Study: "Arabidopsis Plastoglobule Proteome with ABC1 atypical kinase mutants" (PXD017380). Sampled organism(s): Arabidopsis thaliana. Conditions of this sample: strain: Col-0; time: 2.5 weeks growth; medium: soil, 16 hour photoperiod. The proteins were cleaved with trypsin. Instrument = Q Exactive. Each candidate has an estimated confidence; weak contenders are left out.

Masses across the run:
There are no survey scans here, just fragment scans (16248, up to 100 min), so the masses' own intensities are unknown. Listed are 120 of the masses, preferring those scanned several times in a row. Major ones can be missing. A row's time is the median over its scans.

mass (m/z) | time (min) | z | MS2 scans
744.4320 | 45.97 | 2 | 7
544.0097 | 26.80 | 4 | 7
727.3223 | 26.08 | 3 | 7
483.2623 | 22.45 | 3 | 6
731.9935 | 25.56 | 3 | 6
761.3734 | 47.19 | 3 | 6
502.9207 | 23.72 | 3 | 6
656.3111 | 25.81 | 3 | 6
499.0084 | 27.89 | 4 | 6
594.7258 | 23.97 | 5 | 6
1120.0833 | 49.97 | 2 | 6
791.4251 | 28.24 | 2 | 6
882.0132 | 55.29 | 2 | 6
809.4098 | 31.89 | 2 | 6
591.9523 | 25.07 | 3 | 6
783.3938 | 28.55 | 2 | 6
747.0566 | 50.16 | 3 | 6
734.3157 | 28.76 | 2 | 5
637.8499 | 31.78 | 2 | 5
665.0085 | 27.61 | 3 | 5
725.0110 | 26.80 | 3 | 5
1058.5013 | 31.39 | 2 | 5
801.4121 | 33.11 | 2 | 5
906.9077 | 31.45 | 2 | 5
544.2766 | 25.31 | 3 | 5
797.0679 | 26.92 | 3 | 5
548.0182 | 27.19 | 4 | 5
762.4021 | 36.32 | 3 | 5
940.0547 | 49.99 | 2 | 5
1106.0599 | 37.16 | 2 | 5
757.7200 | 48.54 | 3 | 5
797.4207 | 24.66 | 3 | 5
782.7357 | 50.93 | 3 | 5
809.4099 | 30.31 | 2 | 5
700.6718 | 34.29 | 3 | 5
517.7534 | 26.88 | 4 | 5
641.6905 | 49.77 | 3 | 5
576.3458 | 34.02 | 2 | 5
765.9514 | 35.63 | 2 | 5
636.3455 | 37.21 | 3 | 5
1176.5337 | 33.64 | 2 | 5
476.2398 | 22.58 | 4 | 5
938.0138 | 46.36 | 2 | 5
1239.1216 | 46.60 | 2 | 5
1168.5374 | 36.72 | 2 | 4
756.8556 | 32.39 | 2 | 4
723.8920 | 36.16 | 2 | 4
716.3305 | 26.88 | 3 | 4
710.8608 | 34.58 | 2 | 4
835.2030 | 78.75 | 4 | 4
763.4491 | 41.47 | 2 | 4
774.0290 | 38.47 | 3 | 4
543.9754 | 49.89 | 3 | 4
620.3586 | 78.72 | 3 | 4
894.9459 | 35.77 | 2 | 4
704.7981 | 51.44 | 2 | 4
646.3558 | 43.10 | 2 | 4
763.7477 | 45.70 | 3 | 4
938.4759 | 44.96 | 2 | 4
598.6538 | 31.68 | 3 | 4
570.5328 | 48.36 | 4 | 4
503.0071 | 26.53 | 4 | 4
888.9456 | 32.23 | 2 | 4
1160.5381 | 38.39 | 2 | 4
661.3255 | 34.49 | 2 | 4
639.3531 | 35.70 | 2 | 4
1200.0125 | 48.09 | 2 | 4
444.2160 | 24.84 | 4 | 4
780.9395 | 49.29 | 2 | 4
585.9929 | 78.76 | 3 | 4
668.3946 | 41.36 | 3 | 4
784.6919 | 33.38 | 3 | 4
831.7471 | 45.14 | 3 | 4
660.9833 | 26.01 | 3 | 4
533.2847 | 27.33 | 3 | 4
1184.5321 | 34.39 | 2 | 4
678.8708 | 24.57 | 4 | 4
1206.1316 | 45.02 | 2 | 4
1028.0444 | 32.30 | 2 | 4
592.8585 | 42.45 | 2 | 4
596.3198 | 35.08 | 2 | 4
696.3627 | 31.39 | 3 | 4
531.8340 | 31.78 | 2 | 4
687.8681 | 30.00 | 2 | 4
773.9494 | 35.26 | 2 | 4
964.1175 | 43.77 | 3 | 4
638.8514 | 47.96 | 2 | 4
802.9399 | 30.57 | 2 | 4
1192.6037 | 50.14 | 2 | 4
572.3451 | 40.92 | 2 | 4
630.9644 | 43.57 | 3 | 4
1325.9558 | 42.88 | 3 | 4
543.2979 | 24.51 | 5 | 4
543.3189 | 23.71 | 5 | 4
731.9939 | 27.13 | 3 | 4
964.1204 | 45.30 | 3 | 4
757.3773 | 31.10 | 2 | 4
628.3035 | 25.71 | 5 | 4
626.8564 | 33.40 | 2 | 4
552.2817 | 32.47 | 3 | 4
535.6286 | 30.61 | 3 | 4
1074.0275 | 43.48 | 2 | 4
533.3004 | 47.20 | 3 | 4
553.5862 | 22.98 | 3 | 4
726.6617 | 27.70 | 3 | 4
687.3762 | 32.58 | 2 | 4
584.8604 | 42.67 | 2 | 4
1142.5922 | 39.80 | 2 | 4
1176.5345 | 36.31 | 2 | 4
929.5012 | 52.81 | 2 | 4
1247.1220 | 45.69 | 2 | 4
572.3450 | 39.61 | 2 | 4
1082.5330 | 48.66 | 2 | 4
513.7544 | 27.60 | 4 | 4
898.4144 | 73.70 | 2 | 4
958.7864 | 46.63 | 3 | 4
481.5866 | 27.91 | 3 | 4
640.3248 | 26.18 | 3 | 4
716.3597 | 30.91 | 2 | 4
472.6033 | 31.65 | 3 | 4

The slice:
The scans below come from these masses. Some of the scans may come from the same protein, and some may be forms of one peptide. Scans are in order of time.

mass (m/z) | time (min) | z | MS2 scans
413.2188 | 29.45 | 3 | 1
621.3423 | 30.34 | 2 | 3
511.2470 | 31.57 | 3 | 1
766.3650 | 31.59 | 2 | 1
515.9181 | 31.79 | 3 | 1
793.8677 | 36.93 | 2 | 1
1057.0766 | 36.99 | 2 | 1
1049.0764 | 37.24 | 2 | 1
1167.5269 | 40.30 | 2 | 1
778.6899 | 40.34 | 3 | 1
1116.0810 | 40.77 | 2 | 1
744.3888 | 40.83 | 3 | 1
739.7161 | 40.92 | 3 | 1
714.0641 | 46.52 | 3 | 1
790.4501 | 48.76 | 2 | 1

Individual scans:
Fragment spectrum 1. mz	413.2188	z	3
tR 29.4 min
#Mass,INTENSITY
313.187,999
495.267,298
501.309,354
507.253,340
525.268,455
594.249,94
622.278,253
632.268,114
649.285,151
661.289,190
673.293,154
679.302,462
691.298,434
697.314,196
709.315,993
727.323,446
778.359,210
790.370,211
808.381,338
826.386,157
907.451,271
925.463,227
Peak annotations:
mz,ion
501.309,y5
727.323,y7
826.386,y8
925.463,y9
313.187,b3
622.278,y6-H2O
709.315,y7-H2O
808.381,y8-H2O
907.451,y9-H2O
Proposed peptides:
* LAQVVSDPSLGK plus an aluminium ion in place of three protons (+23.958 Da), site not determined (40%)
Protein: Protochlorophyllide reductase C, chloroplastic (PORC, O48741), if the peptide is right

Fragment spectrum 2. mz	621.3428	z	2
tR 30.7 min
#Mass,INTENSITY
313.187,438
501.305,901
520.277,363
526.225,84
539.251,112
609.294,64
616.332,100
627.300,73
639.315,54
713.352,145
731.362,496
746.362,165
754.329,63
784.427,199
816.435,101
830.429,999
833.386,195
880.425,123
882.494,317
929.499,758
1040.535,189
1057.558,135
Peak annotations:
mz,ion
501.305,y5
616.332,y6
731.362,y7
830.429,y8
929.499,y9
1057.558,y10
313.187,b3
713.352,y7-H2O
1040.535,y10-NH3
520.277,y10-H2O++
Proposed peptides:
* LAQVVS[Formyl]DPSLGK (90%)
Protein: Protochlorophyllide reductase C, chloroplastic (PORC, O48741)

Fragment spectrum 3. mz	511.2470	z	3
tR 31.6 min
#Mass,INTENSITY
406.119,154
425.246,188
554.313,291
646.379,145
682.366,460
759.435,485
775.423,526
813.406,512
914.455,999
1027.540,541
Peak annotations:
mz,ion
554.313,y4
682.366,y5
813.406,y6
914.455,y7
1027.540,y8
Proposed peptides:
* VC[Carbamidomethyl]NMLTMQELHR (90%)
Protein: Protochlorophyllide reductase C, chloroplastic (PORC, O48741)

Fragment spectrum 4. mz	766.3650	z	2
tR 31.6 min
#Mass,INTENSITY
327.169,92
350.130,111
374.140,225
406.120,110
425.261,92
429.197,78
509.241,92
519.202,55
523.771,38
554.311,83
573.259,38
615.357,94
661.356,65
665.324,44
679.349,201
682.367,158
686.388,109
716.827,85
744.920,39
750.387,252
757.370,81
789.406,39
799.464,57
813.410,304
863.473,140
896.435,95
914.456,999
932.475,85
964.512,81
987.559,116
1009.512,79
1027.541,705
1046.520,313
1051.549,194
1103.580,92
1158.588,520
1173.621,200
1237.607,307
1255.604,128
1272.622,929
The same neutral mass as scan 3, at another charge and at about the same time. Shared peaks include that scan's y4, y5, y6, y7 and y8.
Peak annotations:
mz,ion
425.261,y3
554.311,y4
682.367,y5
813.410,y6
914.456,y7
1027.541,y8
1158.588,y9
1272.622,y10
716.827,y11++
896.435,y7-H2O
1009.512,y8-H2O
1255.604,y10-NH3
757.370,prec-H2O++
Proposed peptides:
* VC[Carbamidomethyl]NMLTMQELHR (99%)
Protein: Protochlorophyllide reductase C, chloroplastic (PORC, O48741)

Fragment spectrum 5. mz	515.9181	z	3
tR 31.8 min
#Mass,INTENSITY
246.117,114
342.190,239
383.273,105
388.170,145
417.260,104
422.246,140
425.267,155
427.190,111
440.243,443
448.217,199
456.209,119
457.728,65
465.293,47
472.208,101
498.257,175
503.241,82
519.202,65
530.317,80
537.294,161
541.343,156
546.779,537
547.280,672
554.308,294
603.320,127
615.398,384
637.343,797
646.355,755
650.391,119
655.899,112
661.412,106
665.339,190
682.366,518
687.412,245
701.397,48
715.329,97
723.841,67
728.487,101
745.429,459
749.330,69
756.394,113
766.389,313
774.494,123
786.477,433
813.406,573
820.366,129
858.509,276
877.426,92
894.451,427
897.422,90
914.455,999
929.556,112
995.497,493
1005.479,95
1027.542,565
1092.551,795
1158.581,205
Against scan 3, this peptide measures about 14.01 Da heavier. Recurring here: that scan's y4, y5, y6, y7 and y8.
Peak annotations:
mz,ion
425.267,y3
554.308,y4
682.366,y5
813.406,y6
914.455,y7
457.728,y7++
1027.542,y8
1158.581,y9
723.841,y11++
388.170,b3
519.202,b4
665.339,y5-NH3
897.422,y7-NH3
715.329,b6-H2O
Proposed peptides:
* VC[Propionamide]NMLTMQELHR (70%)
Protein: Protochlorophyllide reductase C, chloroplastic (PORC, O48741), if the peptide is right

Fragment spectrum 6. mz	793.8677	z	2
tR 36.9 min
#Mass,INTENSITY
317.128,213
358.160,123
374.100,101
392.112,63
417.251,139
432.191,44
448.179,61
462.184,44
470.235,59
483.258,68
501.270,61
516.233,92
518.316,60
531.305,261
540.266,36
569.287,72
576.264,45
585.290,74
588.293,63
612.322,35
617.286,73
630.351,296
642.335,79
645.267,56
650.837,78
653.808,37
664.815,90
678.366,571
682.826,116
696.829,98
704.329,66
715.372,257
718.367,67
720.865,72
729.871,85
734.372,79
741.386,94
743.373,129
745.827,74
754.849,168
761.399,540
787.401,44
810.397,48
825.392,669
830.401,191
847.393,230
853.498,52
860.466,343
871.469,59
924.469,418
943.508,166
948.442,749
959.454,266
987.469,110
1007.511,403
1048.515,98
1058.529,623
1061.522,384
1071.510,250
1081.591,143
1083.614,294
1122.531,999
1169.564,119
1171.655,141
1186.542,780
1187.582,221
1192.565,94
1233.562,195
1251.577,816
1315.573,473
Peak annotations:
mz,ion
417.251,y3
531.305,y4
678.366,y5
825.392,y6
924.469,y7
1071.510,y8
1186.542,y9
1315.573,y10
516.233,b5
761.399,y6-CH4SO
860.466,y7-CH4SO
1007.511,y8-CH4SO
1122.531,y9-CH4SO
1251.577,y10-CH4SO
645.267,b6-H2O
Proposed peptides:
* SALEDM[Oxidation]VM[Oxidation]FNLER (99%)
Protein: Solanesyl diphosphate synthase 2, chloroplastic (SPS2, Q76FS5)

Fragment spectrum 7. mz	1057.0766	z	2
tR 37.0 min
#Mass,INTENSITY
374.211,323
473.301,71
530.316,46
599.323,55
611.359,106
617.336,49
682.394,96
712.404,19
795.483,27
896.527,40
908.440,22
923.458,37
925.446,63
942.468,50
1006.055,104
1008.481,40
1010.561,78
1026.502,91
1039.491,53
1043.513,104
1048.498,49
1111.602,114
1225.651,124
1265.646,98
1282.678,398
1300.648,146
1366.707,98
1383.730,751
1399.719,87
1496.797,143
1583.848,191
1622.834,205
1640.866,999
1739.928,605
Peak annotations:
mz,ion
611.359,y6
682.394,y7
795.483,y8
896.527,y9
1010.561,y10
1111.602,y11
1225.651,y12
1282.678,y13
1383.730,y14
1496.797,y15
1583.848,y16
1640.866,y17
1739.928,y18
374.211,b3
617.336,b6
1265.646,y13-NH3
1366.707,y14-NH3
1622.834,y17-H2O
599.323,b6-H2O
712.404,b7-H2O
1300.648,b13-H2O
Proposed peptides:
* M[Oxidation]IIVGSITGNTNTLAGNVPPK (99%)
Protein: Protochlorophyllide reductase C, chloroplastic (PORC, O48741)

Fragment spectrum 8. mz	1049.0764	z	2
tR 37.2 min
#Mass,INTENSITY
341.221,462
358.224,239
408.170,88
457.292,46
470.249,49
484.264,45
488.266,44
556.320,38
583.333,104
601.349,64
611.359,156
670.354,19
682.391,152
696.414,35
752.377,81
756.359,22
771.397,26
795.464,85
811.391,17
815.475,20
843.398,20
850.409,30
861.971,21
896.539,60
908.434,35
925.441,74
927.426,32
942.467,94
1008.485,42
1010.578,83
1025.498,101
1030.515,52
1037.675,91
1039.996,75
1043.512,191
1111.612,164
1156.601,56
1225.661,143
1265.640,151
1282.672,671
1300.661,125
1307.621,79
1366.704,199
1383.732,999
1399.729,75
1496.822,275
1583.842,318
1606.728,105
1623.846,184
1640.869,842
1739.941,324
Relative to scan 7, the neutral mass is about 16.00 Da lighter. Recurring here: that scan's y11, y12, y13, y14, y15, y16, y17 and y18. Shifted by that mass: scan 7's b6 to 601.349.
Peak annotations:
mz,ion
341.221,y3
611.359,y6
682.391,y7
795.464,y8
896.539,y9
1010.578,y10
1111.612,y11
556.320,y11++
1225.661,y12
1282.672,y13
1383.732,y14
1496.822,y15
1583.842,y16
1640.869,y17
1739.941,y18
358.224,b3
457.292,b4
601.349,b6
815.475,b8
1265.640,y13-NH3
1366.704,y14-NH3
1623.846,y17-NH3
861.971,y18-NH3++
583.333,b6-H2O
696.414,b7-H2O
Proposed peptides:
* MIIVGSITGNTNTLAGNVPPK (99%)
Protein: Protochlorophyllide reductase C, chloroplastic (PORC, O48741)

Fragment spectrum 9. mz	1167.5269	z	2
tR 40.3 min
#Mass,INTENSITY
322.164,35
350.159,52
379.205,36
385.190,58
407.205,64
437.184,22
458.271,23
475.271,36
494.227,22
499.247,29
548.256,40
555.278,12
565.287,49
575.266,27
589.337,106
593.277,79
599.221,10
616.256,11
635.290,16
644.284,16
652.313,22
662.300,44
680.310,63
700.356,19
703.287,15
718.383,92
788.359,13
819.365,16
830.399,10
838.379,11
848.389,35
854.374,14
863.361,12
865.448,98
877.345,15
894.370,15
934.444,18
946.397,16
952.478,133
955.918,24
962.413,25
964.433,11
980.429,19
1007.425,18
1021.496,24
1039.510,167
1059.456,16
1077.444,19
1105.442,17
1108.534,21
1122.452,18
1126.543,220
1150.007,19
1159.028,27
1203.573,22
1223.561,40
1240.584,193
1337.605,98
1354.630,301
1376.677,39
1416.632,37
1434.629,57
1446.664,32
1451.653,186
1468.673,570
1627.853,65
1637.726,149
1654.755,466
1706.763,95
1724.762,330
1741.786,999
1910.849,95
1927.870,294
Peak annotations:
mz,ion
589.337,y5
718.383,y6
865.448,y7
952.478,y8
1039.510,y9
1126.543,y10
1240.584,y11
1354.630,y12
1468.673,y13
1654.755,y14
1741.786,y15
1927.870,y16
964.433,y16++
593.277,b5
680.310,b6
980.429,b8
1021.496,y9-H2O
1108.534,y10-H2O
1223.561,y11-NH3
1337.605,y12-NH3
1451.653,y13-NH3
1637.726,y14-NH3
819.365,y14-NH3++
1724.762,y15-NH3
1910.849,y16-NH3
955.918,y16-NH3++
575.266,b5-H2O
662.300,b6-H2O
962.413,b8-H2O
1077.444,b9-NH3
652.313,a6
1159.028,prec-NH3++
437.184,internal-YWS
Proposed peptides:
* SGVYWSWNNNSSSFENQLSK (99%)
Protein: Protochlorophyllide reductase C, chloroplastic (PORC, O48741)

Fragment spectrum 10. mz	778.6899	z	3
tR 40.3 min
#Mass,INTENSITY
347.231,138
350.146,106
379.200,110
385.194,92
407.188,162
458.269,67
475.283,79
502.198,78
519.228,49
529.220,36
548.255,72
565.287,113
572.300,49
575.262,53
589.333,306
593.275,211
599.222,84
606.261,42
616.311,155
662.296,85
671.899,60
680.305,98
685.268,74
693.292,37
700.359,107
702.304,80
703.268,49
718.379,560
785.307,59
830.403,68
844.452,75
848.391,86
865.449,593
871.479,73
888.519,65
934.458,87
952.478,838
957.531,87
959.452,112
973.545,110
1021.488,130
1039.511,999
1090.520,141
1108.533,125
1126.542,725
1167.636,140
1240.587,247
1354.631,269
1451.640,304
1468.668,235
The same neutral mass as scan 9, at another charge and at about the same time. Recurring here: that scan's y6, y7, y8, y9, y10, y11, y12 and y13.
Peak annotations:
mz,ion
347.231,y3
589.333,y5
718.379,y6
865.449,y7
952.478,y8
1039.511,y9
1126.542,y10
1240.587,y11
1354.631,y12
1468.668,y13
593.275,b5
680.305,b6
700.359,y6-H2O
1108.533,y10-H2O
1451.640,y13-NH3
575.262,b5-H2O
662.296,b6-H2O
529.220,internal-WNNN
Proposed peptides:
* SGVYWSWNNNSSSFENQLSK (99%)
Protein: Protochlorophyllide reductase C, chloroplastic (PORC, O48741)

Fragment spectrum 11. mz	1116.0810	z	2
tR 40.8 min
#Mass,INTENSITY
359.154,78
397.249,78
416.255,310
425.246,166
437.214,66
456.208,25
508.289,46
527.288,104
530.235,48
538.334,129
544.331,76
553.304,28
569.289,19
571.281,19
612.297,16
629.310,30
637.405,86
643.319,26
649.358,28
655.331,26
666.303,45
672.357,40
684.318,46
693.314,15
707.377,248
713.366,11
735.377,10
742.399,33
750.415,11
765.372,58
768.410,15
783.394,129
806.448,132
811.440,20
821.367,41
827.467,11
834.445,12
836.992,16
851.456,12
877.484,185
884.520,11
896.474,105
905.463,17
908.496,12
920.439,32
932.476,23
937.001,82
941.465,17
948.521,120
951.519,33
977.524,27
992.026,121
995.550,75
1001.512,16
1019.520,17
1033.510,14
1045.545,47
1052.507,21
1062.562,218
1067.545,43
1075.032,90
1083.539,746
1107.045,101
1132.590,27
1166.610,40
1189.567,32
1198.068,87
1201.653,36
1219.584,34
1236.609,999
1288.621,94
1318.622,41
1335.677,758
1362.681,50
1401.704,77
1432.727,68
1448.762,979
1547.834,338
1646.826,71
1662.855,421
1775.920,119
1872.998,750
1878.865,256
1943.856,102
Peak annotations:
mz,ion
416.255,y4
707.377,y6
806.448,y7
877.484,y8
948.521,y9
1062.562,y10
1236.609,y11
1335.677,y12
1448.762,y13
1547.834,y14
1662.855,y15
1775.920,y16
1872.998,y17
937.001,y17++
359.154,b3
456.208,b4
569.289,b5
684.318,b6
783.394,b7
896.474,b8
995.550,b9
527.288,y5-NH3
1045.545,y10-NH3
1219.584,y11-NH3
992.026,y18-H2O++
666.303,b6-H2O
765.372,b7-H2O
977.524,b9-H2O
Proposed peptides:
* TEQPLDVLVC[Propionamide]NAAVYQPTAK (90%)
Protein: Protochlorophyllide reductase C, chloroplastic (PORC, O48741)

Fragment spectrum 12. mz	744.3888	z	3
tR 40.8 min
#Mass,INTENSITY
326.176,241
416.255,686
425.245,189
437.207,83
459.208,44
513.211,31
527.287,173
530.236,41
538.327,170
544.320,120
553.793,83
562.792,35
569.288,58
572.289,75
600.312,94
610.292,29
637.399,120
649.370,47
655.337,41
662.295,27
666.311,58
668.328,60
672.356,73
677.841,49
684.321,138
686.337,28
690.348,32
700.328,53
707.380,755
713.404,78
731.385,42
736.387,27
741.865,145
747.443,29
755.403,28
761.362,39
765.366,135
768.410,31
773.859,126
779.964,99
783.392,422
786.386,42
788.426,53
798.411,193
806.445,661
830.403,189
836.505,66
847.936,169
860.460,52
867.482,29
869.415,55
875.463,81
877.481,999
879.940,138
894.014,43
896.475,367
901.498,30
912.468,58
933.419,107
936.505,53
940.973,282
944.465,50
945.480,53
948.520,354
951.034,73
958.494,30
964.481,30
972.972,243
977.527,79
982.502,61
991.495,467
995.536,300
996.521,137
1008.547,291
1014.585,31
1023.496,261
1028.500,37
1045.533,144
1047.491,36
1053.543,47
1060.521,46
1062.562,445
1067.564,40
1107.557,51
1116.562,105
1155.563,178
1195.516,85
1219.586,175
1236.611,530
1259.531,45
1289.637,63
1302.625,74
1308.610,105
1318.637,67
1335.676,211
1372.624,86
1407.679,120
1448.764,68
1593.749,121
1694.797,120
Same neutral mass as scan 11, in a different charge state and at about the same time. Recurring here: scan 11's y6, y7, y8, y9, y10, y11, y12 and y13.
Peak annotations:
mz,ion
416.255,y4
707.380,y6
806.445,y7
877.481,y8
948.520,y9
1062.562,y10
1236.611,y11
1335.676,y12
1448.764,y13
684.321,b6
783.392,b7
896.475,b8
995.536,b9
527.287,y5-NH3
690.348,y6-NH3
788.426,y7-H2O
860.460,y8-NH3
1045.533,y10-NH3
1219.586,y11-NH3
610.292,y11-NH3++
666.311,b6-H2O
977.527,b9-H2O
459.208,internal-VC[Propionamide]NA
538.327,internal-PLDVL
637.399,internal-PLDVLV
Proposed peptides:
* TEQPLDVLVC[Propionamide]NAAVYQPTAK (90%)
Protein: Protochlorophyllide reductase C, chloroplastic (PORC, O48741)

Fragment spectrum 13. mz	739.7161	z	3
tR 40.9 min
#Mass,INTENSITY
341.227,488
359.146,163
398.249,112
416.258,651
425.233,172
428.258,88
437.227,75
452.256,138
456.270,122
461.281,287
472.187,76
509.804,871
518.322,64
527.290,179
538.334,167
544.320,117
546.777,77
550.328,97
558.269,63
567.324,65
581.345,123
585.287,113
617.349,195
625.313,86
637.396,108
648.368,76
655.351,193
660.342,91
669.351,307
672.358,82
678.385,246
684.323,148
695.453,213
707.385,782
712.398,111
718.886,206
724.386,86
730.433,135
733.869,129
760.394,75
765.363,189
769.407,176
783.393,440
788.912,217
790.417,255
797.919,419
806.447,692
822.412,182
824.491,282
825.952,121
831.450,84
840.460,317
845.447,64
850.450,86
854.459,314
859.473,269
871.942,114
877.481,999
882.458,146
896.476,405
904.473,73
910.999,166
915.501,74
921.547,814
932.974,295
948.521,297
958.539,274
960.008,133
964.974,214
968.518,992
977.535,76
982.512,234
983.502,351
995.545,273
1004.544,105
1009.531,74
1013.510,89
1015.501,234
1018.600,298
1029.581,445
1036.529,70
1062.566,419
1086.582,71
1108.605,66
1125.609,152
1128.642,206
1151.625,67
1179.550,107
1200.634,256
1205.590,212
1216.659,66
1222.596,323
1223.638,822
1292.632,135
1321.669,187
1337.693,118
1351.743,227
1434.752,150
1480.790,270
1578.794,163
Compared with scan 12, the neutral mass is about 14.02 Da lighter. Recurring here: that scan's b6, b7, b8, b9, y7, y8, y9 and y10. Moved by the same mass: that scan's y11 to 1222.596, y12 to 1321.669, y13 to 1434.752.
Peak annotations:
mz,ion
806.447,y7
877.481,y8
948.521,y9
1062.566,y10
1222.596,y11
1321.669,y12
1434.752,y13
684.323,b6
783.393,b7
896.476,b8
995.545,b9
527.290,y5-NH3
859.473,y8-H2O
977.535,b9-H2O
637.396,internal-PLDVLV
Proposed peptides:
* TEQPLDVLVC[Carbamidomethyl]NAAVYQPTAK (99%)
Protein: Protochlorophyllide reductase C, chloroplastic (PORC, O48741)

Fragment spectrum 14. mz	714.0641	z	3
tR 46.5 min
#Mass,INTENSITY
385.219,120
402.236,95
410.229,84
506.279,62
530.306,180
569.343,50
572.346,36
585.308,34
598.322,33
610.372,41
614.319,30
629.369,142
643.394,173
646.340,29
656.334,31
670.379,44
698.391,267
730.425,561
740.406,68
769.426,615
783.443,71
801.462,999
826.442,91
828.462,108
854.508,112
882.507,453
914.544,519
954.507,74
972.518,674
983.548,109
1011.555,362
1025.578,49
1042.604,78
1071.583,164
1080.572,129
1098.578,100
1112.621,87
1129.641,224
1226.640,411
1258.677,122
Peak annotations:
mz,ion
530.306,y4
643.394,y5
730.425,y6
801.462,y7
914.544,y8
1042.604,y9
1129.641,y10
1258.677,y11
385.219,b3
569.343,b5
698.391,b6
769.426,b7
882.507,b8
1011.555,b9
506.279,b9++
1098.578,b10
1226.640,b11
983.548,b18++
783.443,y7-H2O
1025.578,y9-NH3
1112.621,y10-NH3
1080.572,b10-H2O
740.406,b14-H2O++
854.508,a8
Proposed peptides:
* IRDALEALESQLASLQNLR (99%)
Protein: Plastid division protein PDV2 (PDV2, Q9XII1)

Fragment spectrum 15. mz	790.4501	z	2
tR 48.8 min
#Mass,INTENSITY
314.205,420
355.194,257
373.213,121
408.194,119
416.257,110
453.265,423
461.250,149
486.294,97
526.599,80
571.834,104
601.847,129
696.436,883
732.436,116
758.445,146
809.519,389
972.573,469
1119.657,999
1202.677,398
Peak annotations:
mz,ion
373.213,y3
486.294,y4
696.436,y6
809.519,y7
972.573,y8
1119.657,y9
314.205,b3
461.250,b4
355.194,y3-H2O
Proposed peptides:
* SLLM[Oxidation]FYLPLLEPK (99%)
Protein: Isopentenyl-diphosphate delta-isomerase (MDF20.5, Q9FM77)

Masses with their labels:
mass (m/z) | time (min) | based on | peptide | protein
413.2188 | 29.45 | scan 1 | LAQVVSDPSLGK with an aluminium ion in place of three protons (+23.958 Da); the site is not settled (only a guess) | PORC, if the peptide is right
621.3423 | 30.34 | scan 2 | LAQVVS[Formyl]DPSLGK | PORC
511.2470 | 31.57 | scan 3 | VC[Carbamidomethyl]NMLTMQELHR | PORC
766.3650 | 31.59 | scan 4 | VC[Carbamidomethyl]NMLTMQELHR | PORC
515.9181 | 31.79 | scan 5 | VC[Propionamide]NMLTMQELHR (uncertain) | PORC, if the peptide is right
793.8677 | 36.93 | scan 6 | SALEDM[Oxidation]VM[Oxidation]FNLER | SPS2
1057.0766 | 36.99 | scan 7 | M[Oxidation]IIVGSITGNTNTLAGNVPPK | PORC
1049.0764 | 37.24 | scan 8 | MIIVGSITGNTNTLAGNVPPK | PORC
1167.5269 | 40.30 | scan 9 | SGVYWSWNNNSSSFENQLSK | PORC
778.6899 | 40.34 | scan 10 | SGVYWSWNNNSSSFENQLSK | PORC
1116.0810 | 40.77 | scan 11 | TEQPLDVLVC[Propionamide]NAAVYQPTAK | PORC
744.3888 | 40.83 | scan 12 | TEQPLDVLVC[Propionamide]NAAVYQPTAK | PORC
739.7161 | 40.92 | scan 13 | TEQPLDVLVC[Carbamidomethyl]NAAVYQPTAK | PORC
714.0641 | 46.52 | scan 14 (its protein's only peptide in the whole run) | IRDALEALESQLASLQNLR | PDV2 (rests on one peptide)
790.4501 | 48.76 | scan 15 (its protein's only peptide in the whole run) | SLLM[Oxidation]FYLPLLEPK | MDF20.5 (rests on one peptide)

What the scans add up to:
- Scans 2, 3, 4, 7, 8, 9, 10, 11, 12 and 13: 5 peptides of Protochlorophyllide reductase C, chloroplastic (PORC, O48741). These scans cover residues 164-183, 224-244, 281-292 and 348-379 of its 401 residues. Scans 1 and 5 may belong here too.